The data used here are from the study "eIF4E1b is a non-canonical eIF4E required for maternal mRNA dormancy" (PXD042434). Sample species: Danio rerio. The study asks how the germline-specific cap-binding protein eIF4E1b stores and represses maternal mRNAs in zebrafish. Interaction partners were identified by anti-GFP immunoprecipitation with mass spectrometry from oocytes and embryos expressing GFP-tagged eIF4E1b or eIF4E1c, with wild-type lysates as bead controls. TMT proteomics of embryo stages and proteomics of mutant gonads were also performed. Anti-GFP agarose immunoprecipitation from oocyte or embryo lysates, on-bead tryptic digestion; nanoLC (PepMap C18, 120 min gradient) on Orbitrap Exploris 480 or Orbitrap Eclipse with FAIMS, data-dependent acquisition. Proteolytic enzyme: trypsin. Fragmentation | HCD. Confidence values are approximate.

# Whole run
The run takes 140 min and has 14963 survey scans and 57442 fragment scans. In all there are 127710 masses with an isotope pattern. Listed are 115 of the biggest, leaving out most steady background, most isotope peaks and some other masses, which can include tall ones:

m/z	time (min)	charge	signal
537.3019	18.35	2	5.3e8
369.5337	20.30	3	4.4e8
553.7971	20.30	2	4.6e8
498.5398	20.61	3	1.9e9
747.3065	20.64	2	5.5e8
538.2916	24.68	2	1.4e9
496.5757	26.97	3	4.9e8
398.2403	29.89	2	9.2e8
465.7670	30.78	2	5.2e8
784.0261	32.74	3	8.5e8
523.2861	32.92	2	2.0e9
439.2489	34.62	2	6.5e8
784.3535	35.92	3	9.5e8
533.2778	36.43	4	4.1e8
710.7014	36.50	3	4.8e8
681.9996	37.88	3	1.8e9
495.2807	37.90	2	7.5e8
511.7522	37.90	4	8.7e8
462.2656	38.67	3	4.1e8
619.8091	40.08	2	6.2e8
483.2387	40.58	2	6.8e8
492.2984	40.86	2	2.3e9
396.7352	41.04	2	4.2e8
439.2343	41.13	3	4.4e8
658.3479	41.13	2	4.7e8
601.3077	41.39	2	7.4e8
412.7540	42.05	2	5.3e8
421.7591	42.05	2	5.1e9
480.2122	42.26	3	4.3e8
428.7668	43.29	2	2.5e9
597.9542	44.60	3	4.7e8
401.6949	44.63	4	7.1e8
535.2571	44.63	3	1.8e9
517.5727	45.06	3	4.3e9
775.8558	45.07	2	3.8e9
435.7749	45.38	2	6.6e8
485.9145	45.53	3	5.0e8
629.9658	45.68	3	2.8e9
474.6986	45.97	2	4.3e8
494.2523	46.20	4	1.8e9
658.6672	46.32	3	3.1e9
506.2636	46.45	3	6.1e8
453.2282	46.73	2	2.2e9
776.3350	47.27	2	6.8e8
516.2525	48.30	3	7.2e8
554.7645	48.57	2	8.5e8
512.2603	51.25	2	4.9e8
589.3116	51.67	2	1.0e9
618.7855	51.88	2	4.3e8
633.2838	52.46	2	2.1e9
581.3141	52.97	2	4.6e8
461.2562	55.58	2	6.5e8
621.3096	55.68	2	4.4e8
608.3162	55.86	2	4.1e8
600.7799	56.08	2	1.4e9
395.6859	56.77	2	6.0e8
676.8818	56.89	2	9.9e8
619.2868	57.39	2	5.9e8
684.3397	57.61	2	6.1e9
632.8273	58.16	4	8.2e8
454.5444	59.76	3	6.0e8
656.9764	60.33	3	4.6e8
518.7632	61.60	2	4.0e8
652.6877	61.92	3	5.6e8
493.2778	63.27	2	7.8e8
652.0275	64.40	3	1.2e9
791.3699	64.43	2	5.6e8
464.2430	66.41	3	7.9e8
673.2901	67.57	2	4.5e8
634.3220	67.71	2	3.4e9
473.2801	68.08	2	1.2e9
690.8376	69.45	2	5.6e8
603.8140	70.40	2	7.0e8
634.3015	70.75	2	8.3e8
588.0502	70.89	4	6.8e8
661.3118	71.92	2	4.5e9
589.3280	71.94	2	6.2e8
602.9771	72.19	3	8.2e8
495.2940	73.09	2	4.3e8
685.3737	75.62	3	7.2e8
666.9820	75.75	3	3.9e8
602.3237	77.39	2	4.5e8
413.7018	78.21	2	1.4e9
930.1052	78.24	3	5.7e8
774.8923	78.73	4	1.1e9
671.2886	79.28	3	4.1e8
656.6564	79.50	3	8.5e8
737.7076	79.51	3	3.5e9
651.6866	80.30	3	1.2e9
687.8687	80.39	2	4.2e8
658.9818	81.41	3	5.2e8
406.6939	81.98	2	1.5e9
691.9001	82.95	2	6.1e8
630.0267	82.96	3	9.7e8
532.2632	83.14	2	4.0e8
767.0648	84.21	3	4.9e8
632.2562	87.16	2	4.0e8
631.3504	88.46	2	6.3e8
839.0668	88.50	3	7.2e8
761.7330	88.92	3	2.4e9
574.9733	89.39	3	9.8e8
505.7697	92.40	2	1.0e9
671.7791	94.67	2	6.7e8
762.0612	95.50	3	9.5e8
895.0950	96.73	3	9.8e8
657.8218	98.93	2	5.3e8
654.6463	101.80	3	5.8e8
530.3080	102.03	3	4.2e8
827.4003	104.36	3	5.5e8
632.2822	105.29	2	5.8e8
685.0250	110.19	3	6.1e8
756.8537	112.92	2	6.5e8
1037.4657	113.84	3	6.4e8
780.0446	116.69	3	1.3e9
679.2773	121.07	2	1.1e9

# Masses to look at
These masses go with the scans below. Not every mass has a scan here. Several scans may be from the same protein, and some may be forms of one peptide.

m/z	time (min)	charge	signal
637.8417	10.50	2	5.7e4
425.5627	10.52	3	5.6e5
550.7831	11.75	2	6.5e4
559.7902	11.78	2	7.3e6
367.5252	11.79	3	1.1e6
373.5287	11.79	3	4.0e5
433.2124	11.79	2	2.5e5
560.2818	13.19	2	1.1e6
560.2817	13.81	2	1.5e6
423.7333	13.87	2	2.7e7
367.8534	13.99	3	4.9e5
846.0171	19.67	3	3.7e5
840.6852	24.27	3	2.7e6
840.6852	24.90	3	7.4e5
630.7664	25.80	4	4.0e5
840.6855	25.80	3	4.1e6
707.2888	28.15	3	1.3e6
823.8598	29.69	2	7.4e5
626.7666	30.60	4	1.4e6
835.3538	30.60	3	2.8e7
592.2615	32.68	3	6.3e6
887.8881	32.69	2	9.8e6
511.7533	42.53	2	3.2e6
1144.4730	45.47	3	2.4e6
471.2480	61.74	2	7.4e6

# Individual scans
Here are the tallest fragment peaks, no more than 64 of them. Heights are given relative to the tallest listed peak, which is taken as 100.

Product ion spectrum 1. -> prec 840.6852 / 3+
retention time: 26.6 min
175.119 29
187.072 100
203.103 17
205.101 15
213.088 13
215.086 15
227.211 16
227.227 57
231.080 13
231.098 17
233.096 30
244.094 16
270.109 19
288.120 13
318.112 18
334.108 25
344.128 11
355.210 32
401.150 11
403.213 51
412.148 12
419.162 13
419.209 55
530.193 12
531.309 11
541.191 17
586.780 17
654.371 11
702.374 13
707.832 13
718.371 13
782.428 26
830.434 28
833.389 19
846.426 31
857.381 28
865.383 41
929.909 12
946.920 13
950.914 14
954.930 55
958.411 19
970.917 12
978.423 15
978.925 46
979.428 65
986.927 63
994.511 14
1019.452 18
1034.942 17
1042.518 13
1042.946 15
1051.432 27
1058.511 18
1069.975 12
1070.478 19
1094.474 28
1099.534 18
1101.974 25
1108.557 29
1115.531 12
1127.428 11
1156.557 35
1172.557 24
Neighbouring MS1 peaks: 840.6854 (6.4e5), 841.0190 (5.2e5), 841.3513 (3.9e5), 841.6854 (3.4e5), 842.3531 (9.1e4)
Candidate peptides:
* GEMTEGGEGEENQGGPDQGNKPM[+15.9949]R: 95%
Fragment annotation: 175.12 = y1, 187.07 = b2, 244.09 = int. EGG, 270.11 = int. GPD, 288.12 = int. TEG, 318.11 = b3, 355.21 = y3-64, 401.15 = b4-18, 419.16 = b4, 419.21 = y3, 530.19 = b5-18, 586.78 = y11^2, 654.37 = y6-64, 707.83 = y13^2, 718.37 = y6, 782.43 = y7-64, 833.39 = y16-64^2, 846.43 = y7, 865.38 = y16^2, 929.91 = y17^2, 954.93 = y19-64^2, 958.41 = y18^2, 978.42 = y19-17^2, 986.93 = y19^2, 994.51 = y9-64, 1042.95 = y20-17^2, 1051.43 = b21^2, 1058.51 = y9, 1069.98 = y21-64^2, 1070.48 = y21-64^2 iso1, 1101.97 = y21^2, 1108.56 = y11-64, 1115.53 = y10, 1172.56 = y11

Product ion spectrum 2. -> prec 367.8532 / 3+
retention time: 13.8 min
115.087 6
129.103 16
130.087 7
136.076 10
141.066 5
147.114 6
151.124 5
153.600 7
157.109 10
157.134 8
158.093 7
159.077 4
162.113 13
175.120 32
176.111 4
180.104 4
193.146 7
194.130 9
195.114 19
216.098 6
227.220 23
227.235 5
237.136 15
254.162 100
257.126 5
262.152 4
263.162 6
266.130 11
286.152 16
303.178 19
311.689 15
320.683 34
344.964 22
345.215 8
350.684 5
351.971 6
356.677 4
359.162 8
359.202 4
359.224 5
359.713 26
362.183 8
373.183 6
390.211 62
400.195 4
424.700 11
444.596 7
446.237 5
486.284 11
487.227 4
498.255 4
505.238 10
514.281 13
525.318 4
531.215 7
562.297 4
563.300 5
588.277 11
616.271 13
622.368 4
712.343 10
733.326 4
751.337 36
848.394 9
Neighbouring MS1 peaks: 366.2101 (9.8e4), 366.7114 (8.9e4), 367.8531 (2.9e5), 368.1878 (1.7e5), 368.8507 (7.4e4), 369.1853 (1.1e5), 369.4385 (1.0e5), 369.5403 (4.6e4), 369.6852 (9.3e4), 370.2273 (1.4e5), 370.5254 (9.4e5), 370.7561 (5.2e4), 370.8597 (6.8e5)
Candidate peptides:
* RPPYTN[-17.0265]SQR: 75%
Fragment annotation: 136.08 = immonium Y, 157.11 = y1-18, 158.09 = y1-17, 175.12 = y1, 176.11 = b3^2, 195.11 = int. PP, 216.10 = int. SQ, 237.14 = b2-17, 254.16 = b2, 286.15 = y2-17, 303.18 = y2, 356.68 = b6^2, 362.18 = precursor-17^3, 373.18 = y3-17, 390.21 = y3, 400.20 = b7^2, 424.70 = y7^2, 486.28 = a4, 487.23 = y4, 514.28 = b4, 588.28 = y5, 712.34 = b6, 733.33 = y6-18, 751.34 = y6, 848.39 = y7

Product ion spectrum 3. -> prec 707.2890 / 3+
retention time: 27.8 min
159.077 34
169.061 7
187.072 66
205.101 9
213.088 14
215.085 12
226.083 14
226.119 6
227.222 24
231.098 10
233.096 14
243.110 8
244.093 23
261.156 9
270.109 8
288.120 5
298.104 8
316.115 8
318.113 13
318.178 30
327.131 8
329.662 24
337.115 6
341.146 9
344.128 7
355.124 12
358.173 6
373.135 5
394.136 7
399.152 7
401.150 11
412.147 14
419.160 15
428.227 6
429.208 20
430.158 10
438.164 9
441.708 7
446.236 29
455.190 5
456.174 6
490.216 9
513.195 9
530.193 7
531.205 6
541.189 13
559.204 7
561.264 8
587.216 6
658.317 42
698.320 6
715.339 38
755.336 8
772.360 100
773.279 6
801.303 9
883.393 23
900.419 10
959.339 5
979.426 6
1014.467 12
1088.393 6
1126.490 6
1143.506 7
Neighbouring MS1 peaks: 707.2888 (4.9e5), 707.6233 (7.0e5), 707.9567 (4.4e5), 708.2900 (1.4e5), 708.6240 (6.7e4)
Relative to scan 1, this peptide measures about 400.19 Da lighter. Shared peaks include that scan's b2, b3 and b4. Moved by the same mass: that scan's y6 to 318.18 (y3 here), y7 to 446.24 (y4 here), y9 to 658.32 (y6 here), y10 to 715.34 (y7 here), y11 to 772.36 (y8 here).
Candidate peptides:
* GEMTEGGEGEENQGGPDQGNK: 99%
Fragment annotation: 159.08 = a2, 169.06 = b2-18, 187.07 = b2, 205.10 = int. MT-28, 213.09 = int. PD, 215.09 = int. MT-18, 226.08 = int. EN-18, 231.10 = int. TE, 233.10 = int. MT, 243.11 = int. NQ, 244.09 = int. EN, 261.16 = y2, 270.11 = int. GPD, 288.12 = int. TEG, 298.10 = int. EGE-18, 316.12 = int. EGE, 318.11 = b3, 318.18 = y3, 327.13 = int. GGPD, 329.66 = y6^2, 341.15 = int. PDQ, 355.12 = int. EEN-18, 358.17 = y7^2, 373.14 = int. EEN, 401.15 = b4-18, 419.16 = b4, 428.23 = y4-18, 429.21 = y4-17, 430.16 = int. GEEN, 441.71 = y9-18^2, 446.24 = y4, 530.19 = b5-18, 561.26 = y5, 587.22 = b6-18, 658.32 = y6, 715.34 = y7, 755.34 = y8-17, 772.36 = y8, 773.28 = b8-18, 883.39 = y9-17, 900.42 = y9, 959.34 = b10-18, 1014.47 = y10, 1088.39 = b11-18, 1143.51 = y11

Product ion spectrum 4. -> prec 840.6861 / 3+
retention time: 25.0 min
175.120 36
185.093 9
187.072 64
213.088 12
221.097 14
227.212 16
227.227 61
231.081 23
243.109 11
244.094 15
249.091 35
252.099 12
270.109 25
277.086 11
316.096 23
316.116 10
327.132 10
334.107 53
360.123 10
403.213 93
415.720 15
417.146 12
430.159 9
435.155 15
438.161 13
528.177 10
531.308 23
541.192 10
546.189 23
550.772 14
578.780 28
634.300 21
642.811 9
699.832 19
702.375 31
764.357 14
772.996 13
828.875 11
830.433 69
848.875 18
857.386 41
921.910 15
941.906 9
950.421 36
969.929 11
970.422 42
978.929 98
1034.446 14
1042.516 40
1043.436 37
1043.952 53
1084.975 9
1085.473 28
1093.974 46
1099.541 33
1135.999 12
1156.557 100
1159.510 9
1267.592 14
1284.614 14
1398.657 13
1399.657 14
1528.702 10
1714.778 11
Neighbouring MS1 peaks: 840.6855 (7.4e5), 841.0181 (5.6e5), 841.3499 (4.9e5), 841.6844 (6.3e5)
Candidate peptides:
* GEM[+15.9949]TEGGEGEENQGGPDQGNKPMR: 99%
Fragment annotation: 175.12 = y1, 185.09 = int. PD-28, 187.07 = b2, 213.09 = int. PD, 221.10 = int. M[+15.9949]T-28, 231.08 = int. M[+15.9949]T-18, 243.11 = int. NQ, 244.09 = int. EN, 249.09 = int. M[+15.9949]T, 270.11 = b3-64, 277.09 = int. EM[+15.9949], 316.10 = b3-18, 316.12 = int. EGE, 327.13 = int. GGPD, 334.11 = b3, 403.21 = y3, 415.72 = y7^2, 417.15 = b4-18, 430.16 = int. GEEN, 435.16 = b4, 531.31 = y4, 546.19 = b5-18, 578.78 = y11^2, 634.30 = y12-17^2, 642.81 = y12^2, 699.83 = y13^2, 702.38 = y6, 764.36 = y14^2, 828.88 = y15^2, 830.43 = y7, 848.88 = y16-17^2, 857.39 = y16^2, 921.91 = y17^2, 941.91 = y18-17^2, 950.42 = y18^2, 969.93 = y19-18^2, 970.42 = y19-17^2, 978.93 = y19^2, 1034.45 = y20-18^2, 1042.52 = y9, 1084.98 = y21-18^2, 1093.97 = y21^2, 1099.54 = y10, 1156.56 = y11, 1267.59 = y12-17, 1284.61 = y12, 1398.66 = y13, 1399.66 = y13 iso1

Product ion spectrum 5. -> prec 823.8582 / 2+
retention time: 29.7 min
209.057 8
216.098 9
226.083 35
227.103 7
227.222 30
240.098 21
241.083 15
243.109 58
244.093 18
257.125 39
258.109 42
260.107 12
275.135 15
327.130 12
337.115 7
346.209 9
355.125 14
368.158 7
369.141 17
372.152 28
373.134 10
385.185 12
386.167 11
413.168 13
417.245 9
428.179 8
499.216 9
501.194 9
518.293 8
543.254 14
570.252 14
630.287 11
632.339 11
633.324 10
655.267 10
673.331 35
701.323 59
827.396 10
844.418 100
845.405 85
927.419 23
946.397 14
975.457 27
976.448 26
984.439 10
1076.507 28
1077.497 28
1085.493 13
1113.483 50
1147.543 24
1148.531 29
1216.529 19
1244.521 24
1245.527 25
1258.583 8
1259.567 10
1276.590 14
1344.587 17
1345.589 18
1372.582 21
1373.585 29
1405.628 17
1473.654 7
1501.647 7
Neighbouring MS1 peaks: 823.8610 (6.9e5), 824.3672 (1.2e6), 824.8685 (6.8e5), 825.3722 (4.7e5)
Candidate peptides:
* REGAESAPEGEMQQQ: 99%
Fragment annotation: 257.13 = y2-18, 258.11 = y2-17, 275.14 = y2, 385.19 = y3-18, 386.17 = y3-17, 413.17 = int. PEGE, 543.25 = b5, 630.29 = b6, 673.33 = a7, 701.32 = b7, 927.42 = b9, 946.40 = y8, 984.44 = b10, 1085.49 = a11, 1113.48 = b11, 1216.53 = a12, 1244.52 = b12, 1245.53 = b12 iso1, 1344.59 = a13, 1345.59 = a13 iso1, 1372.58 = b13, 1373.59 = b13 iso1

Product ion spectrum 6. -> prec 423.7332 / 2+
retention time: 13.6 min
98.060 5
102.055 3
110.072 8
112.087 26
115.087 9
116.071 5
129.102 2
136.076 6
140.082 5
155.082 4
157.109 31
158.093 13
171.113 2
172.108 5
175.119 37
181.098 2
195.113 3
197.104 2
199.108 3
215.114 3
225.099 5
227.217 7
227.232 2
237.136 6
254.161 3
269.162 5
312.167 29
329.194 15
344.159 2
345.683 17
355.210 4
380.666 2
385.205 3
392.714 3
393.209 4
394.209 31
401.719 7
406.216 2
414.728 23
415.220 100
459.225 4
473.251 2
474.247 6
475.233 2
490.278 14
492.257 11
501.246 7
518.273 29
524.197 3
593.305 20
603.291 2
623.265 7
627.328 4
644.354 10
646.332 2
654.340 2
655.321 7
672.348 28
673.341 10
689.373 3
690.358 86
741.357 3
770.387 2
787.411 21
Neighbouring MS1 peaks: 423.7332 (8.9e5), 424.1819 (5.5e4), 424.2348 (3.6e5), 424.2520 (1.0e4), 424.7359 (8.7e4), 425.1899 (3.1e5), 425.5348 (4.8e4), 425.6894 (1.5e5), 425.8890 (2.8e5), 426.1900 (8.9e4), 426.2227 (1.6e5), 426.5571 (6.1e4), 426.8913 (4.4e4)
Candidate peptides:
* RPTYPGR: 99%
Fragment annotation: 112.09 = immonium R-17, 136.08 = immonium Y, 155.08 = int. PG, 157.11 = y1-18, 158.09 = y1-17, 171.11 = int. PT-28, 175.12 = y1, 181.10 = int. PT-18, 199.11 = int. PT, 215.11 = y2-17, 237.14 = b2-17, 254.16 = b2, 312.17 = y3-17, 329.19 = y3, 345.68 = y6^2, 355.21 = b3, 414.73 = precursor-18^2, 415.22 = precursor-17^2, 459.23 = int. PTYP, 474.25 = y4-18, 475.23 = y4-17, 490.28 = a4, 492.26 = y4, 501.25 = b4-17, 518.27 = b4, 593.31 = y5, 644.35 = a6, 654.34 = b6-18, 655.32 = b6-17, 672.35 = b6, 690.36 = y6

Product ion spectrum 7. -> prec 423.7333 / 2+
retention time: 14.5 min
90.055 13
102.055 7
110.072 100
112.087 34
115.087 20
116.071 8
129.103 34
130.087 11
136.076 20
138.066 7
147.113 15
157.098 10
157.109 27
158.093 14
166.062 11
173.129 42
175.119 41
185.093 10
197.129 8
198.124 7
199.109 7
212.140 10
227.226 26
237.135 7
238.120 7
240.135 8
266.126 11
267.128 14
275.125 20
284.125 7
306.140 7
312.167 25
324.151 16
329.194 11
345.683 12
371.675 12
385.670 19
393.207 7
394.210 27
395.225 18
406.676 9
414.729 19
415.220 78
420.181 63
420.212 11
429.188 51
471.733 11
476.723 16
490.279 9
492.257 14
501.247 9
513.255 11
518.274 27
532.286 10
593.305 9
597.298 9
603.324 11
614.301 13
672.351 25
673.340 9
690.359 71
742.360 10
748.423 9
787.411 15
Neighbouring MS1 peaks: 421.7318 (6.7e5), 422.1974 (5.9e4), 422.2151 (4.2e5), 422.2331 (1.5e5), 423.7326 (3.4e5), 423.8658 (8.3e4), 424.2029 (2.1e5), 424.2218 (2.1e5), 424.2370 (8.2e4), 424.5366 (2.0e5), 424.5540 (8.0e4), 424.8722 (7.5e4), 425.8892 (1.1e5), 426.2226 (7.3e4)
The same precursor as scan 6. Shared peaks include that scan's b4, b6, y1, y3, y4, y5, y6 and y6^2.
Candidate peptides:
* RPTYPGR: 99%
Fragment annotation: 112.09 = immonium R-17, 136.08 = immonium Y, 157.11 = y1-18, 158.09 = y1-17, 175.12 = y1, 237.14 = b2-17, 238.12 = y4-17^2, 312.17 = y3-17, 329.19 = y3, 345.68 = y6^2, 414.73 = precursor-18^2, 415.22 = precursor-17^2, 490.28 = a4, 492.26 = y4, 501.25 = b4-17, 518.27 = b4, 593.31 = y5, 672.35 = b6, 690.36 = y6

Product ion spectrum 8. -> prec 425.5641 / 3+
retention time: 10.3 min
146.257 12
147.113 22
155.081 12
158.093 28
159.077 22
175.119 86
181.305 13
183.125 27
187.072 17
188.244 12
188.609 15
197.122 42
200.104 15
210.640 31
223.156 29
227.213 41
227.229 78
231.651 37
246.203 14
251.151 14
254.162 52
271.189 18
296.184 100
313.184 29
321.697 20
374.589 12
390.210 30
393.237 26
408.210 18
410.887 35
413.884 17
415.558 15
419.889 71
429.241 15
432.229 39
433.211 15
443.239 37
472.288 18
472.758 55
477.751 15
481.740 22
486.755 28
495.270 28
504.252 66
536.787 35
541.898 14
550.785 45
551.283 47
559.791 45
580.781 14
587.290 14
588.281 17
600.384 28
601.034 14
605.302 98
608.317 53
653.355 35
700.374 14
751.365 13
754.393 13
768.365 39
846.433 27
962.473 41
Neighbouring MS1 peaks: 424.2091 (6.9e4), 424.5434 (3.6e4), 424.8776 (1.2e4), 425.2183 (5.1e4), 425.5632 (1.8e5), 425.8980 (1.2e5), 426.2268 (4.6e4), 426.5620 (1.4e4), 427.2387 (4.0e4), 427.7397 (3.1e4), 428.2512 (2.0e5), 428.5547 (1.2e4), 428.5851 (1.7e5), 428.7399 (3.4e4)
Candidate peptides:
* RRPPYTNSQR: 99%
Fragment annotation: 158.09 = y1-17, 175.12 = y1, 197.12 = b3-17^2, 254.16 = b4^2, 296.18 = b2-17, 390.21 = y3, 393.24 = b3-17, 419.89 = precursor-17^3, 433.21 = y7^2, 443.24 = b7^2, 477.75 = b8-18^2, 481.74 = y8^2, 486.76 = b8^2, 504.25 = y4, 550.79 = b9^2, 551.28 = y9-17^2, 559.79 = y9^2, 587.29 = y5-18, 588.28 = y5-17, 605.30 = y5, 653.36 = b5-17, 768.37 = y6, 962.47 = y8

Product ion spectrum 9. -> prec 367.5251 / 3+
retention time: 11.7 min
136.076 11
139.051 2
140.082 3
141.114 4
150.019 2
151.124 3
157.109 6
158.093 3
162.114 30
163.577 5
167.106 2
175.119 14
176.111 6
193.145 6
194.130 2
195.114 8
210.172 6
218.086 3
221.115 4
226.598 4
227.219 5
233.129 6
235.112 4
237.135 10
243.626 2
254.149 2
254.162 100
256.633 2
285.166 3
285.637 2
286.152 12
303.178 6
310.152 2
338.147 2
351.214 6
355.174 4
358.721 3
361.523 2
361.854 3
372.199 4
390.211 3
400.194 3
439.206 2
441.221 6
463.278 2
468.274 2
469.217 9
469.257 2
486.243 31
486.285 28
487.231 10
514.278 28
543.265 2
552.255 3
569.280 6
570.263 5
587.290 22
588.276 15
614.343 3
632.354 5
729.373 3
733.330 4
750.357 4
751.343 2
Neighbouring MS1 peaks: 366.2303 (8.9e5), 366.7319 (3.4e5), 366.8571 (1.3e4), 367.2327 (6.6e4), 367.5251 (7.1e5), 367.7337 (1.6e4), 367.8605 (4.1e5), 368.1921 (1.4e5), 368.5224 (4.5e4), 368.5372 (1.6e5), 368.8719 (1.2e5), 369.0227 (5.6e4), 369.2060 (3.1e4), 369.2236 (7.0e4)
Candidate peptides:
* RPPYTNS[-18.0106]QR: 90%
Fragment annotation: 136.08 = immonium Y, 157.11 = y1-18, 158.09 = y1-17, 167.11 = b3-18^2, 175.12 = y1, 176.11 = b3^2, 195.11 = int. PP, 235.11 = y4-17^2, 237.14 = b2-17, 243.63 = y4^2, 254.16 = b2, 285.17 = y2-18, 285.64 = y5-17^2, 286.15 = y2-17, 303.18 = y2, 351.21 = b3, 355.17 = y3-17, 361.52 = precursor-18^3, 361.85 = precursor-17^3, 372.20 = y3, 469.22 = y4-17, 486.24 = y4, 486.29 = a4, 514.28 = b4, 569.28 = y5-18, 570.26 = y5-17, 587.29 = y5, 729.37 = b6, 733.33 = y6-17, 750.36 = y6

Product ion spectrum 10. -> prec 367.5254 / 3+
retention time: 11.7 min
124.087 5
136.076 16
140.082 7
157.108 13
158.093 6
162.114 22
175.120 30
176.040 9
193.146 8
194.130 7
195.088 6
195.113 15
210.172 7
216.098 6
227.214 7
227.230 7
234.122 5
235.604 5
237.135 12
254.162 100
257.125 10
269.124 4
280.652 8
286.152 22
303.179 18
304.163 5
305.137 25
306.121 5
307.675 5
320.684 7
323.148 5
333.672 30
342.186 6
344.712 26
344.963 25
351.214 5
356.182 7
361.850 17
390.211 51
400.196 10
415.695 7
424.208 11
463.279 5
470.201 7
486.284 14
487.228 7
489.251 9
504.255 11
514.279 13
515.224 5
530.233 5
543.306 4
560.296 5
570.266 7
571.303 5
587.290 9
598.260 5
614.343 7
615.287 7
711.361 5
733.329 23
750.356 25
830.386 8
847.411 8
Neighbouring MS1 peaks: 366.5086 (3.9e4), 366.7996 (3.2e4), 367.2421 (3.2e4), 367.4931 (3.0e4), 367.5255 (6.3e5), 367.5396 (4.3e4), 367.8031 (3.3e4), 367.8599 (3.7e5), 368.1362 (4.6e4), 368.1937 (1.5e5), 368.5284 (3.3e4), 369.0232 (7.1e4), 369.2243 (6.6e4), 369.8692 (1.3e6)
Same precursor as scan 9 and at about the same time. A modification may sit on another residue here, which would move the fragments between the two sites. Shared peaks include scan 9's b2, b3, b4, y1, y2, y5 and y6.
Candidate peptides:
* RPPYT[-18.0106]NSQR: 90%
Fragment annotation: 136.08 = immonium Y, 157.11 = y1-18, 158.09 = y1-17, 175.12 = y1, 195.11 = int. PP, 216.10 = int. SQ, 237.14 = b2-17, 254.16 = b2, 286.15 = y2-17, 303.18 = y2, 351.21 = b3, 356.18 = b6^2, 361.85 = precursor-17^3, 390.21 = y3, 415.70 = y7-17^2, 424.21 = y7^2, 486.28 = a4, 487.23 = y4-17, 504.26 = y4, 514.28 = b4, 570.27 = y5-17, 587.29 = y5, 711.36 = b6, 733.33 = y6-17, 750.36 = y6, 830.39 = y7-17, 847.41 = y7

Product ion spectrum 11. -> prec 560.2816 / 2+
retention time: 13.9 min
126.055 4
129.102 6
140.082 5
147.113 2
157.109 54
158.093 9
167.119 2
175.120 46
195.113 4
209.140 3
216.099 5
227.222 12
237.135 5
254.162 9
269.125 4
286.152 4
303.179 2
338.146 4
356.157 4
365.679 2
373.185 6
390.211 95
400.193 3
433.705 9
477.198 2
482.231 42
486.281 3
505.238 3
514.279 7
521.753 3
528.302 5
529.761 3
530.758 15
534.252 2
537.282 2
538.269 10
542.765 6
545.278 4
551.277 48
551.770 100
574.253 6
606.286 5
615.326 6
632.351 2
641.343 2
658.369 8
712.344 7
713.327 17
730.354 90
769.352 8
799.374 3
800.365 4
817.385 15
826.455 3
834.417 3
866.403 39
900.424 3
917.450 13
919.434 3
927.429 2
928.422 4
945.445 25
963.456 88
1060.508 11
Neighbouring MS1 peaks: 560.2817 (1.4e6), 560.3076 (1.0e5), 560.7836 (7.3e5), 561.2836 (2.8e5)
Compared with scan 10, the neutral mass is about 18.99 Da heavier. The peaks in common include scan 10's b2, b4, y1, y2 and y3. Shifted by that mass, divided by the ion's charge: scan 10's b6 to 730.35, b6^2 to 365.68, y5 to 606.29, y6 to 769.35, y7 to 866.40.
Candidate peptides:
* RPPYTN[+0.9840]SQR: 99%
Fragment annotation: 157.11 = y1-18, 158.09 = y1-17, 167.12 = int. PP-28, 175.12 = y1, 195.11 = int. PP, 216.10 = int. SQ, 237.14 = b2-17, 254.16 = b2, 286.15 = y2-17, 303.18 = y2, 365.68 = b6^2, 373.19 = y3-17, 390.21 = y3, 400.19 = b7-18^2, 433.71 = y7^2, 477.20 = int. PYTN[+0.9840], 482.23 = y8^2, 486.28 = a4, 505.24 = y4, 514.28 = b4, 551.28 = precursor-18^2, 551.77 = precursor-17^2, 574.25 = int. PPYTN[+0.9840], 606.29 = y5, 615.33 = b5, 712.34 = b6-18, 713.33 = b6-17, 730.35 = b6, 769.35 = y6, 799.37 = b7-18, 800.37 = b7-17, 817.39 = b7, 866.40 = y7, 917.45 = a8, 927.43 = b8-18, 928.42 = b8-17, 945.45 = b8, 963.46 = y8

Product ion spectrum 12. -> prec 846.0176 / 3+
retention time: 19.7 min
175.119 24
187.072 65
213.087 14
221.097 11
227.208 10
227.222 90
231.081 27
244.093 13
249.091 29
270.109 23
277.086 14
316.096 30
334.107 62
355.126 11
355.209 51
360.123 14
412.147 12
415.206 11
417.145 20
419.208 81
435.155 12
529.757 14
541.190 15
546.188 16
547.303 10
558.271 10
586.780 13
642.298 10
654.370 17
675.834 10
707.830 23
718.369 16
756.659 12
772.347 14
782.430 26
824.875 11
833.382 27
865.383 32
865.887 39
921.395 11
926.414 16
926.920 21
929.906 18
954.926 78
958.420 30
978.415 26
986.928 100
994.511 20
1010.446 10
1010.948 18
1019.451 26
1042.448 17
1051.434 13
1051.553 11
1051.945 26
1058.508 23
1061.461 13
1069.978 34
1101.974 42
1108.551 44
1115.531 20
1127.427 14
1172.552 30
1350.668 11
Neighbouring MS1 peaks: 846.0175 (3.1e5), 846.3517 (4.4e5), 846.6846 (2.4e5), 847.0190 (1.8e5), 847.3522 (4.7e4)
Against scan 4, the neutral mass is about 15.99 Da heavier. The peaks in common include that scan's b2, b3, b4 and y1. Moved by the same mass: that scan's y3 to 419.21, y4 to 547.30, y6 to 718.37, y9 to 1058.51, y10 to 1115.53.
Candidate peptides:
* GEM[+15.9949]TEGGEGEENQGGPDQGNKPM[+15.9949]R: 99%
Fragment annotation: 175.12 = y1, 187.07 = b2, 213.09 = int. PD, 221.10 = int. M[+15.9949]T-28, 231.08 = int. M[+15.9949]T-18, 244.09 = int. EN, 249.09 = int. M[+15.9949]T, 270.11 = b3-64, 277.09 = int. EM[+15.9949], 316.10 = b3-18, 334.11 = b3, 355.21 = y3-64, 415.21 = y7-17^2, 417.15 = b4-18, 419.21 = y3, 435.16 = b4, 529.76 = y9^2, 546.19 = b5-18, 547.30 = y4, 558.27 = y10^2, 586.78 = y11^2, 642.30 = y12-17^2, 654.37 = y6-64, 675.83 = y13-64^2, 707.83 = y13^2, 718.37 = y6, 772.35 = y14^2, 782.43 = y7-64, 833.38 = y16-64^2, 865.38 = y16^2, 865.89 = y16^2 iso1, 921.40 = y17-17^2, 926.41 = y18-64^2, 926.92 = y18-64^2 iso1, 929.91 = y17^2, 954.93 = y19-64^2, 958.42 = y18^2, 978.42 = y19-17^2, 986.93 = y19^2, 994.51 = y9-64, 1042.45 = y20-18^2, 1058.51 = y9, 1069.98 = y21-64^2, 1101.97 = y21^2, 1108.55 = y11-64, 1115.53 = y10, 1172.55 = y11

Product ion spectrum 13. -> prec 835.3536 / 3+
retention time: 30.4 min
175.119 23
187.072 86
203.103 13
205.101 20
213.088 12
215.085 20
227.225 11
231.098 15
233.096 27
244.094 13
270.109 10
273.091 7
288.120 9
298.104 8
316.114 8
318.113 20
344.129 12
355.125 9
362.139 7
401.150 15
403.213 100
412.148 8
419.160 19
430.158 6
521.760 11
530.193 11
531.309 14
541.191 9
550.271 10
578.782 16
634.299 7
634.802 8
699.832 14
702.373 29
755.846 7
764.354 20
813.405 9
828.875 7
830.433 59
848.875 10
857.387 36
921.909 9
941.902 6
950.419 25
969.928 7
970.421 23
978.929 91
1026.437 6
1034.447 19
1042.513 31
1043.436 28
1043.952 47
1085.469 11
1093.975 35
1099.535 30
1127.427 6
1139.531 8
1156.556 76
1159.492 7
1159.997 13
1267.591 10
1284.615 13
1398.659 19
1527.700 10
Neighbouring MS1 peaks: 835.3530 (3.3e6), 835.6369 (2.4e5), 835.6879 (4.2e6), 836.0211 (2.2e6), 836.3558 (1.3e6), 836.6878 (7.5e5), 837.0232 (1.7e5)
Relative to scan 1, this peptide measures about 15.99 Da lighter. The peaks in common include scan 1's b2, b3, b4 and y1. Shifted by that mass: that scan's y3 to 403.21, y6 to 702.37, y7 to 830.43, y9 to 1042.51, y10 to 1099.54.
Candidate peptides:
* GEMTEGGEGEENQGGPDQGNKPMR: 99%
Fragment annotation: 175.12 = y1, 187.07 = b2, 203.10 = int. TE-28, 205.10 = int. MT-28, 213.09 = int. PD, 215.09 = int. MT-18, 231.10 = int. TE, 233.10 = int. MT, 244.09 = int. EN, 270.11 = int. GPD, 288.12 = int. TEG, 298.10 = int. EGE-18, 316.11 = int. EGE, 318.11 = b3, 344.13 = int. EMT-18, 362.14 = int. EMT, 401.15 = b4-18, 403.21 = y3, 419.16 = b4, 430.16 = int. GEEN, 521.76 = y9^2, 530.19 = b5-18, 531.31 = y4, 550.27 = y10^2, 578.78 = y11^2, 634.30 = y12-17^2, 634.80 = y12-17^2 iso1, 699.83 = y13^2, 702.37 = y6, 755.85 = y14-17^2, 764.35 = y14^2, 813.41 = y7-17, 828.88 = y15^2, 830.43 = y7, 848.88 = y16-17^2, 857.39 = y16^2, 921.91 = y17^2, 941.90 = y18-17^2, 950.42 = y18^2, 969.93 = y19-18^2, 970.42 = y19-17^2, 978.93 = y19^2, 1034.45 = y20-18^2, 1042.51 = y9, 1085.47 = y21-17^2, 1093.98 = y21^2, 1099.54 = y10, 1139.53 = y11-17, 1156.56 = y11, 1159.49 = y22^2, 1160.00 = y22^2 iso1, 1267.59 = y12-17, 1284.62 = y12, 1398.66 = y13, 1527.70 = y14

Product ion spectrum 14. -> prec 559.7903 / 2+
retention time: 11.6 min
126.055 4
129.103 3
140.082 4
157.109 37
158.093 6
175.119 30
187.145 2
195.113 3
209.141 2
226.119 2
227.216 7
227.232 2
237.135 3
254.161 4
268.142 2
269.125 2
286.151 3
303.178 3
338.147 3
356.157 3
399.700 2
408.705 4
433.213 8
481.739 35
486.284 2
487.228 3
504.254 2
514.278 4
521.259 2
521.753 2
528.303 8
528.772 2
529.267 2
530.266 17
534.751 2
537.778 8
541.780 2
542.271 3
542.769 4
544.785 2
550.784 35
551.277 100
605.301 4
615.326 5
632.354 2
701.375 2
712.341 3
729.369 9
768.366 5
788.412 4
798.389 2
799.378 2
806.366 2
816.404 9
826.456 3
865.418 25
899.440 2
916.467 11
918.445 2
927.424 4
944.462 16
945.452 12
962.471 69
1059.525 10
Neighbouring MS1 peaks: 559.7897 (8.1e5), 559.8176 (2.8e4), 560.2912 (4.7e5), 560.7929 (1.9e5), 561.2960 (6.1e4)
Relative to scan 11, the neutral mass is about 0.98 Da lighter. The peaks in common include scan 11's b2, b4, b5, y1 and y2. Shifted by that mass: that scan's b6 to 729.37, b7 to 816.40, b8 to 944.46, y4 to 504.25, y5 to 605.30.
Candidate peptides:
* RPPYTNSQR: 99%
Fragment annotation: 157.11 = y1-18, 158.09 = y1-17, 175.12 = y1, 195.11 = int. PP, 237.14 = b2-17, 254.16 = b2, 286.15 = y2-17, 303.18 = y2, 399.70 = b7-18^2, 408.71 = b7^2, 433.21 = y7^2, 481.74 = y8^2, 486.28 = a4, 487.23 = y4-17, 504.25 = y4, 514.28 = b4, 550.78 = precursor-18^2, 551.28 = precursor-17^2, 605.30 = y5, 615.33 = b5, 701.38 = a6, 712.34 = b6-17, 729.37 = b6, 768.37 = y6, 788.41 = a7, 798.39 = b7-18, 799.38 = b7-17, 816.40 = b7, 865.42 = y7, 916.47 = a8, 944.46 = b8, 945.45 = y8-17, 962.47 = y8

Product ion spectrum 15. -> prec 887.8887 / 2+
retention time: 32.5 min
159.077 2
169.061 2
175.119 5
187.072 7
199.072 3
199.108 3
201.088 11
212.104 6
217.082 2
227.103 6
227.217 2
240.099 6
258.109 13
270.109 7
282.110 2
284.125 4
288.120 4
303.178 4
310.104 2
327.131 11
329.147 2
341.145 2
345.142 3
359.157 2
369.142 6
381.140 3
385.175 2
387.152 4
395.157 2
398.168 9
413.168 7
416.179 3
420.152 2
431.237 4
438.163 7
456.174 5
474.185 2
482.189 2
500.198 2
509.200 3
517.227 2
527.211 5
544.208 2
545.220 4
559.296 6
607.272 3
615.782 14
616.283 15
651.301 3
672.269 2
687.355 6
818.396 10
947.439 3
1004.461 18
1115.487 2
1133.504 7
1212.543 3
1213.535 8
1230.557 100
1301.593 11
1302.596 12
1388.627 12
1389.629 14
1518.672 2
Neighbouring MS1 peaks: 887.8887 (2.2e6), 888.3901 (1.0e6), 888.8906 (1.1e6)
Candidate peptides:
* EGAESAPEGEMQQQQR: 99%
Fragment annotation: 159.08 = a2, 169.06 = b2-18, 175.12 = y1, 187.07 = b2, 199.07 = int. ES-18, 199.11 = int. PE-28, 201.09 = int. AE, 217.08 = int. ES, 227.10 = int. PE, 240.10 = b3-18, 258.11 = b3, 270.11 = int. AES-18, 284.13 = int. PEG, 288.12 = int. AES, 303.18 = y2, 345.14 = int. GAES, 359.16 = a4, 369.14 = b4-18, 385.18 = int. ESAP, 387.15 = b4, 413.17 = int. PEGE, 431.24 = y3, 456.17 = b5-18, 474.19 = b5, 517.23 = a6, 527.21 = b6-18, 544.21 = int. PEGEM, 545.22 = b6, 559.30 = y4, 607.27 = y10-17^2, 615.78 = y10^2, 616.28 = y10^2 iso1, 651.30 = y11^2, 672.27 = int. PEGEMQ, 687.36 = y5, 818.40 = y6, 947.44 = y7, 1004.46 = y8, 1115.49 = y9-18, 1133.50 = y9, 1212.54 = y10-18, 1213.54 = y10-17, 1230.56 = y10, 1301.59 = y11, 1302.60 = y11 iso1, 1388.63 = y12, 1389.63 = y12 iso1

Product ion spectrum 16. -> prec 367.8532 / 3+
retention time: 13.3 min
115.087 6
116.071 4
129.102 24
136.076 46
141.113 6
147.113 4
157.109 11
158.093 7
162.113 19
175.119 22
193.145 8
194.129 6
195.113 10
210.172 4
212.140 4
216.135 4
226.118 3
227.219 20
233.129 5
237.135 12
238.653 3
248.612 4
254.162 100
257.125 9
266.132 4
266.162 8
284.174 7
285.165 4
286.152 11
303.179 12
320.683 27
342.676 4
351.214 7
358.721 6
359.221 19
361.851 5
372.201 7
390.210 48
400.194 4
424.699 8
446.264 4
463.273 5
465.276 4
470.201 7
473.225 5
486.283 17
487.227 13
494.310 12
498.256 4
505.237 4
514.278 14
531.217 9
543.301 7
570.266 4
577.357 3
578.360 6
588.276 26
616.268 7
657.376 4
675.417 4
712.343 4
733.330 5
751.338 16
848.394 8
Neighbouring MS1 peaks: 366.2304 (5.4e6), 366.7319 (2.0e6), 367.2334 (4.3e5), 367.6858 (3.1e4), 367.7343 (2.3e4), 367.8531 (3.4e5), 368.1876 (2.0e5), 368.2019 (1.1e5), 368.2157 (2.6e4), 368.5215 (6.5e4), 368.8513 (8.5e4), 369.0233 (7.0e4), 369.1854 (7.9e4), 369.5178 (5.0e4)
Compared with scan 14, the neutral mass is about 17.03 Da lighter. Recurring here: scan 14's b2, b4, y1 and y2. Shifted by that mass, divided by the ion's charge: that scan's b6 to 712.34, b7^2 to 400.19, y4 to 487.23, y5 to 588.28, y6 to 751.34.
Candidate peptides:
* RPPYTN[-17.0265]SQR: 75%
Fragment annotation: 136.08 = immonium Y, 157.11 = y1-18, 158.09 = y1-17, 175.12 = y1, 195.11 = int. PP, 237.14 = b2-17, 254.16 = b2, 285.17 = y2-18, 286.15 = y2-17, 303.18 = y2, 351.21 = b3, 361.85 = precursor-18^3, 372.20 = y3-18, 390.21 = y3, 400.19 = b7^2, 424.70 = y7^2, 470.20 = y4-17, 473.23 = y8^2, 486.28 = a4, 487.23 = y4, 514.28 = b4, 570.27 = y5-18, 588.28 = y5, 712.34 = b6, 733.33 = y6-18, 751.34 = y6, 848.39 = y7

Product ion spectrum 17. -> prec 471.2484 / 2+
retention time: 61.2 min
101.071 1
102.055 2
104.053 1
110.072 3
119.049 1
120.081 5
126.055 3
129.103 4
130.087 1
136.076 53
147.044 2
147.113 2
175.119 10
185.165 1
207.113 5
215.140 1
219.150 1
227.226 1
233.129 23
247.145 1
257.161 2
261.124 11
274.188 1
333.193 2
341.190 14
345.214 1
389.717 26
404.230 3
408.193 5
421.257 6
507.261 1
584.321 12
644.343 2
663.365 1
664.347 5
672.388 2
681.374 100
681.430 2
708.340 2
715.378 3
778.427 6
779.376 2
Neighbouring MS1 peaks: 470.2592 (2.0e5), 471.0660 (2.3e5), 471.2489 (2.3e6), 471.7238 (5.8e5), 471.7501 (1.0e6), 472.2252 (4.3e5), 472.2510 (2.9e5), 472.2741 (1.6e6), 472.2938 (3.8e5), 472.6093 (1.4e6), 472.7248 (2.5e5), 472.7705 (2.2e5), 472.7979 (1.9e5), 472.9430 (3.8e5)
Candidate peptides:
* YPPYFVR: 99%
Fragment annotation: 120.08 = immonium F, 136.08 = immonium Y, 175.12 = y1, 219.15 = int. FV-28, 233.13 = a2, 247.15 = int. FV, 257.16 = y2-17, 261.12 = b2, 274.19 = y2, 341.19 = y5^2, 389.72 = y6^2, 404.23 = y3-17, 408.19 = int. PYF, 421.26 = y3, 507.26 = int. PYFV, 584.32 = y4, 664.35 = y5-17, 681.37 = y5, 778.43 = y6

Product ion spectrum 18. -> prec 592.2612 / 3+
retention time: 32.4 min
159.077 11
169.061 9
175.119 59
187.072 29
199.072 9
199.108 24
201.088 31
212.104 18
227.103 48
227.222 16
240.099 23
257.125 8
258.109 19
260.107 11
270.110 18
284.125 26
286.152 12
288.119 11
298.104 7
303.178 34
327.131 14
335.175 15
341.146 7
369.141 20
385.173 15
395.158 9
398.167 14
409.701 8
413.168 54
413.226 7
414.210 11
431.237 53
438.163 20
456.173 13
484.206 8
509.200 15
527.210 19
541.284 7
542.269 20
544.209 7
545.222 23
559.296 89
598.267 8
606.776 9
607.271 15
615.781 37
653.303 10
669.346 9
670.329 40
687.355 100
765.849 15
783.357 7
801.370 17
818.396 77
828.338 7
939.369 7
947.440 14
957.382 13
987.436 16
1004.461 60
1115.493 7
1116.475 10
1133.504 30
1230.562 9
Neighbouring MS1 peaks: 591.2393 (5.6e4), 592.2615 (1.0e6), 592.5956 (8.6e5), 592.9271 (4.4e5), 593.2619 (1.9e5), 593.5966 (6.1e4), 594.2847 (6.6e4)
The same neutral mass as scan 15, at another charge and at about the same time. Shared peaks include scan 15's y4, y5, y6, y7, y8, y9, y10 and y10^2.
Candidate peptides:
* EGAESAPEGEMQQQQR: 99%
Fragment annotation: 159.08 = a2, 169.06 = b2-18, 175.12 = y1, 187.07 = b2, 199.11 = int. PE-28, 201.09 = int. AE, 227.10 = int. PE, 240.10 = b3-18, 257.13 = int. QQ, 258.11 = b3, 260.11 = int. MQ, 270.11 = int. AES-18, 284.13 = int. PEG, 286.15 = y2-17, 288.12 = int. AES, 303.18 = y2, 369.14 = b4-18, 385.17 = int. ESAP, 409.70 = y6^2, 413.17 = int. PEGE, 413.23 = y3-18, 414.21 = y3-17, 431.24 = y3, 456.17 = b5-18, 527.21 = b6-18, 541.28 = y4-18, 542.27 = y4-17, 544.21 = int. PEGEM, 545.22 = b6, 559.30 = y4, 606.78 = y10-18^2, 607.27 = y10-17^2, 615.78 = y10^2, 670.33 = y5-17, 687.36 = y5, 801.37 = y6-17, 818.40 = y6, 828.34 = b9, 939.37 = b10-18, 947.44 = y7, 957.38 = b10, 987.44 = y8-17, 1004.46 = y8, 1115.49 = y9-18, 1116.48 = y9-17, 1133.50 = y9, 1230.56 = y10

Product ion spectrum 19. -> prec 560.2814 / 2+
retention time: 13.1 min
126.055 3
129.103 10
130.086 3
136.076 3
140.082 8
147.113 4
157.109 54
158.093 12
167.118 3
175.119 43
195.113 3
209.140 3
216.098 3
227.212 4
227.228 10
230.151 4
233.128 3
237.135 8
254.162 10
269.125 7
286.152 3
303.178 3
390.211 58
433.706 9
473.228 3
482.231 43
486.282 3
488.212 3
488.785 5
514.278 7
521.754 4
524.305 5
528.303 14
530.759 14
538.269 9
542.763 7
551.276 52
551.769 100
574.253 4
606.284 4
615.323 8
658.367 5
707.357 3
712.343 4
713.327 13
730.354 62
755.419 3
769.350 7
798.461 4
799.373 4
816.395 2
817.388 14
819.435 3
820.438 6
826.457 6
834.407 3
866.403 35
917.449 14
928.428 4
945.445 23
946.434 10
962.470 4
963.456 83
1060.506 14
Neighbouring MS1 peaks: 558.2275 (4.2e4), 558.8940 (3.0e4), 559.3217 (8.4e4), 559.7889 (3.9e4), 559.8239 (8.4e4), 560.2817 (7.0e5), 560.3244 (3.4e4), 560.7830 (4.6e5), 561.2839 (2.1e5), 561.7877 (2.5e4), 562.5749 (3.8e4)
The same precursor as scan 11. Shared peaks include that scan's y2, y3, y5, y6, y7, y7^2, y8 and y8^2.
Candidate peptides:
* RPPYTN[+0.9840]SQR: 99%
Fragment annotation: 136.08 = immonium Y, 157.11 = y1-18, 158.09 = y1-17, 167.12 = int. PP-28, 175.12 = y1, 195.11 = int. PP, 216.10 = int. SQ, 237.14 = b2-17, 254.16 = b2, 286.15 = y2-17, 303.18 = y2, 390.21 = y3, 433.71 = y7^2, 473.23 = b8^2, 482.23 = y8^2, 486.28 = a4, 488.21 = y4-17, 514.28 = b4, 551.28 = precursor-18^2, 551.77 = precursor-17^2, 574.25 = int. PPYTN[+0.9840], 606.28 = y5, 615.32 = b5, 712.34 = b6-18, 713.33 = b6-17, 730.35 = b6, 769.35 = y6, 799.37 = b7-18, 817.39 = b7, 866.40 = y7, 917.45 = a8, 945.45 = b8, 946.43 = y8-17, 963.46 = y8

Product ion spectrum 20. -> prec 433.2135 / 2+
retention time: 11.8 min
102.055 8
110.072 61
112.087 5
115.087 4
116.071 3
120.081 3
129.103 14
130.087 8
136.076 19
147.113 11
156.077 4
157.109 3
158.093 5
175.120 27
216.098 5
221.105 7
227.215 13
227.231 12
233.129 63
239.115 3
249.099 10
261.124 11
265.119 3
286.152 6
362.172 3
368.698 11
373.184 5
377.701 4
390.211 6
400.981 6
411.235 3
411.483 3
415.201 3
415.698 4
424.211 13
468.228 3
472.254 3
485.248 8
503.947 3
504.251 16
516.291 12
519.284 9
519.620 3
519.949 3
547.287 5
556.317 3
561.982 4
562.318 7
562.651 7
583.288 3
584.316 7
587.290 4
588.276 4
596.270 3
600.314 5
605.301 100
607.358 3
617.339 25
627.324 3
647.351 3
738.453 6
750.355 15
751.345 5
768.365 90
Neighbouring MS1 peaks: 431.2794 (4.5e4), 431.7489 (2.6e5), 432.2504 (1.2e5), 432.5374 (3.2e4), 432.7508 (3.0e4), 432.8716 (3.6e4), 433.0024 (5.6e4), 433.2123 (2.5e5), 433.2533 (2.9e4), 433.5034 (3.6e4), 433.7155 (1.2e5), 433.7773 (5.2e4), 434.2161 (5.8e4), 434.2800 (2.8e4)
Compared with scan 14, this peptide measures about 253.15 Da lighter. The two peak together, so the shorter may have broken off the longer in the ion source. Shared peaks include that scan's y1, y4, y5 and y6. Shifted by that mass: that scan's b4 to 261.12 (b2 here), b5 to 362.17 (b3 here).
Candidate peptides:
* PYTNSQR: 99%
Fragment annotation: 112.09 = immonium R-17, 136.08 = immonium Y, 157.11 = y1-18, 158.09 = y1-17, 175.12 = y1, 216.10 = int. TN, 233.13 = a2, 261.12 = b2, 265.12 = int. YT, 286.15 = y2-17, 362.17 = b3, 373.18 = y3-17, 390.21 = y3, 424.21 = precursor-18^2, 504.25 = y4, 587.29 = y5-18, 588.28 = y5-17, 605.30 = y5, 750.36 = y6-18, 751.35 = y6-17, 768.37 = y6

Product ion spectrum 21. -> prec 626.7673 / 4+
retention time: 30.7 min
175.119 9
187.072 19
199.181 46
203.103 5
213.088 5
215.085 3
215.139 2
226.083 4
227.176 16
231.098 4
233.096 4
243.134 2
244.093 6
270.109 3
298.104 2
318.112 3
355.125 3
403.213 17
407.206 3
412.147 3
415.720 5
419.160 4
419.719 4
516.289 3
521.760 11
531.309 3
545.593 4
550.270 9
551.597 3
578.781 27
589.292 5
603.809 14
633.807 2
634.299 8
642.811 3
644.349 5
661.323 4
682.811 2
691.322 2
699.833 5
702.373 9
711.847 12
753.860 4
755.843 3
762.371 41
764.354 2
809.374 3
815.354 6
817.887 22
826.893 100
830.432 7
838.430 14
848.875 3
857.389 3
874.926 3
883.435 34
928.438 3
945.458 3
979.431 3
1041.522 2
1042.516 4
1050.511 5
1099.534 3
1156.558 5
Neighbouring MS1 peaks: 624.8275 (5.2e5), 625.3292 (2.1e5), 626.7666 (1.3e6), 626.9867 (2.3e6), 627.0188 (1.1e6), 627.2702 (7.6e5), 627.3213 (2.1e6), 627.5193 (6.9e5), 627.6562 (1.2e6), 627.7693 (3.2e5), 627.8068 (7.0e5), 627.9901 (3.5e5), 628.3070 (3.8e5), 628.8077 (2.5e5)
Same neutral mass as scan 13, at another charge and at about the same time. The peaks in common include that scan's y9^2, y10, y10^2, y11, y11^2, y13^2, y14^2 and y16^2.
Candidate peptides:
* GEMTEGGEGEENQGGPDQGNKPMR: 99%
Fragment annotation: 175.12 = y1, 187.07 = b2, 226.08 = int. EGG-18, 244.09 = int. EGG, 270.11 = int. GPD, 318.11 = b3, 403.21 = y3, 407.21 = y7-17^2, 415.72 = y7^2, 419.16 = b4, 521.76 = y9^2, 531.31 = y4, 550.27 = y10^2, 578.78 = y11^2, 633.81 = y12-18^2, 634.30 = y12-17^2, 642.81 = y12^2, 691.32 = y13-17^2, 699.83 = y13^2, 702.37 = y6, 755.84 = y14-17^2, 764.35 = y14^2, 830.43 = y7, 848.88 = y16-17^2, 857.39 = y16^2, 928.44 = y8-17, 945.46 = y8, 1042.52 = y9, 1099.53 = y10, 1156.56 = y11
Likely interfering peptide: LLETTDRPDGHQNNLR (3+, m/z 626.99): 227.18 = b2, 516.29 = y4, 644.35 = y5, 838.43 = y7, 1041.52 = b9, 1050.51 = y9

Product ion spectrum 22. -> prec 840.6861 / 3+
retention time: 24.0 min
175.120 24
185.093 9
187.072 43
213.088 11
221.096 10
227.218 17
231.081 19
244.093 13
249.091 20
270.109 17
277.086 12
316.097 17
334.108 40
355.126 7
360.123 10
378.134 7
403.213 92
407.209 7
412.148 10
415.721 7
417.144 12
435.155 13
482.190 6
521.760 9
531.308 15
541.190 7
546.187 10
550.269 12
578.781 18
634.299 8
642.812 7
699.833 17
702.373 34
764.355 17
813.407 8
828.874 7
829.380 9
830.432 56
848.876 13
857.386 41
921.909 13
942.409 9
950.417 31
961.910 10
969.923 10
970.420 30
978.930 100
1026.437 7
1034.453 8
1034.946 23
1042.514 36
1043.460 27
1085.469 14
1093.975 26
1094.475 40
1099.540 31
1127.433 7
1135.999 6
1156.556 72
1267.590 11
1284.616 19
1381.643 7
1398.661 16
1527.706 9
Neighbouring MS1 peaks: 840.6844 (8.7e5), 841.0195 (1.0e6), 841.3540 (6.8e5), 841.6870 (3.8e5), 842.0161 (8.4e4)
The same precursor as scan 4. Shared peaks include that scan's y13^2, y14^2, y15^2, y16^2, y17^2, y18^2, y19^2 and y21^2.
Candidate peptides:
* GEM[+15.9949]TEGGEGEENQGGPDQGNKPMR: 99%
Fragment annotation: 175.12 = y1, 185.09 = int. PD-28, 187.07 = b2, 213.09 = int. PD, 221.10 = int. M[+15.9949]T-28, 231.08 = int. M[+15.9949]T-18, 244.09 = int. EN, 249.09 = int. M[+15.9949]T, 270.11 = b3-64, 277.09 = int. EM[+15.9949], 316.10 = b3-18, 334.11 = b3, 360.12 = int. EM[+15.9949]T-18, 378.13 = int. EM[+15.9949]T, 403.21 = y3, 407.21 = y7-17^2, 415.72 = y7^2, 417.14 = b4-18, 435.16 = b4, 521.76 = y9^2, 531.31 = y4, 546.19 = b5-18, 550.27 = y10^2, 578.78 = y11^2, 634.30 = y12-17^2, 642.81 = y12^2, 699.83 = y13^2, 702.37 = y6, 764.36 = y14^2, 813.41 = y7-17, 828.87 = y15^2, 829.38 = y15^2 iso1, 830.43 = y7, 848.88 = y16-17^2, 857.39 = y16^2, 921.91 = y17^2, 950.42 = y18^2, 969.92 = y19-18^2, 970.42 = y19-17^2, 978.93 = y19^2, 1034.45 = y20-18^2, 1034.95 = y20-17^2, 1042.51 = y9, 1043.46 = y20^2, 1085.47 = y21-17^2, 1093.98 = y21^2, 1094.48 = y21^2 iso1, 1099.54 = y10, 1156.56 = y11, 1267.59 = y12-17, 1284.62 = y12, 1381.64 = y13-17, 1398.66 = y13, 1527.71 = y14

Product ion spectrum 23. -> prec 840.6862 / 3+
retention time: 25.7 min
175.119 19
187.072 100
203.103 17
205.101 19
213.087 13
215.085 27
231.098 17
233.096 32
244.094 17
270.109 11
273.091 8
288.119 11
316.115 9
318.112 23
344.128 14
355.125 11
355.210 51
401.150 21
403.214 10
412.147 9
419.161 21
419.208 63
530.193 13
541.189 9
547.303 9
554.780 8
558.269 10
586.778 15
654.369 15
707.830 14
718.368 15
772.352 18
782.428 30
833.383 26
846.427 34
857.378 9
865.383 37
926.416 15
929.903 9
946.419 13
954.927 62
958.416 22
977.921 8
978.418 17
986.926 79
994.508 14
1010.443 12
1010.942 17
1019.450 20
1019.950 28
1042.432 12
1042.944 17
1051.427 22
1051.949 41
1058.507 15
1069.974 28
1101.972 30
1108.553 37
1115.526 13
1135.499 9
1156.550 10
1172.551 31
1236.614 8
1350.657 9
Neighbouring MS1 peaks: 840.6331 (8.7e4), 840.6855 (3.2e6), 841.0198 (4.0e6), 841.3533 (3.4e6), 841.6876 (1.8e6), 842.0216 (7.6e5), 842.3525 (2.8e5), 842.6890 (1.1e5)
The same precursor as scan 1. Shared peaks include scan 1's y11, y11^2, y13^2, y16^2, y17^2, y18^2, y19^2 and y21^2.
Candidate peptides:
* GEMTEGGEGEENQGGPDQGNKPM[+15.9949]R: 99%
Fragment annotation: 175.12 = y1, 187.07 = b2, 203.10 = int. TE-28, 205.10 = int. MT-28, 213.09 = int. PD, 215.09 = int. MT-18, 231.10 = int. TE, 233.10 = int. MT, 244.09 = int. EN, 270.11 = int. GPD, 288.12 = int. TEG, 316.12 = int. EGE, 318.11 = b3, 355.21 = y3-64, 401.15 = b4-18, 419.16 = b4, 419.21 = y3, 530.19 = b5-18, 547.30 = y4, 554.78 = y11-64^2, 558.27 = y10^2, 586.78 = y11^2, 654.37 = y6-64, 707.83 = y13^2, 718.37 = y6, 772.35 = y14^2, 782.43 = y7-64, 833.38 = y16-64^2, 846.43 = y7, 865.38 = y16^2, 926.42 = y18-64^2, 929.90 = y17^2, 954.93 = y19-64^2, 958.42 = y18^2, 977.92 = y19-18^2, 978.42 = y19-17^2, 986.93 = y19^2, 994.51 = y9-64, 1042.94 = y20-17^2, 1051.43 = b21^2, 1058.51 = y9, 1069.97 = y21-64^2, 1101.97 = y21^2, 1108.55 = y11-64, 1115.53 = y10, 1172.55 = y11, 1236.61 = y12-64, 1350.66 = y13-64

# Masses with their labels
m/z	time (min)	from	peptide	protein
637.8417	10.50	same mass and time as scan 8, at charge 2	RRPPYTNSQR	ybx1
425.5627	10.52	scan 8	RRPPYTNSQR	ybx1
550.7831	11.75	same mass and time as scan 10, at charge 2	RPPYT[-18.0106]NSQR	ybx1
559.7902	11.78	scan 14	RPPYTNSQR	ybx1
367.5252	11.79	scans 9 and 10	RPPYT[-18.0106]NSQR	ybx1
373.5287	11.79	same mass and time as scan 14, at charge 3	RPPYTNSQR	ybx1
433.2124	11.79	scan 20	PYTNSQR	ybx1
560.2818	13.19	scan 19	RPPYTN[+0.9840]SQR	ybx1
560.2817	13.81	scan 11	RPPYTN[+0.9840]SQR	ybx1
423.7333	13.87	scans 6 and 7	RPTYPGR	ybx1
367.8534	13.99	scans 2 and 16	RPPYTN[-17.0265]SQR (uncertain)	ybx1, if the peptide is right
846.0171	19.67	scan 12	GEM[+15.9949]TEGGEGEENQGGPDQGNKPM[+15.9949]R	ybx1
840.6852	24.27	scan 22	GEM[+15.9949]TEGGEGEENQGGPDQGNKPMR	ybx1
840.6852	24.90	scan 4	GEM[+15.9949]TEGGEGEENQGGPDQGNKPMR	ybx1
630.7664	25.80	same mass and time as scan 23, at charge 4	GEMTEGGEGEENQGGPDQGNKPM[+15.9949]R	ybx1
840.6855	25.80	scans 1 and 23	GEMTEGGEGEENQGGPDQGNKPM[+15.9949]R	ybx1
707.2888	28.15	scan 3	GEMTEGGEGEENQGGPDQGNK	ybx1
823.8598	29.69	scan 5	REGAESAPEGEMQQQ	ybx1
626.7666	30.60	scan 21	GEMTEGGEGEENQGGPDQGNKPMR	ybx1
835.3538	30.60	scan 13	GEMTEGGEGEENQGGPDQGNKPMR	ybx1
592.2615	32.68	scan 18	EGAESAPEGEMQQQQR	ybx1
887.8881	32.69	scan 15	EGAESAPEGEMQQQQR	ybx1
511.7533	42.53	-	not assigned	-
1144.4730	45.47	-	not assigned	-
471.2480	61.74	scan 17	YPPYFVR	ybx1

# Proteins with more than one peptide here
- Scans 1, 3, 4, 5, 6, 7, 8, 9, 10, 11, 12, 13, 14, 15, 17, 18, 19, 20, 21, 22 and 23: 9 peptides of Y-box-binding protein 1 (ybx1, B5DE31). These scans cover residues 154-177, 180-186 and 191-224 of its 310 residues. Scans 2 and 16 may belong here too.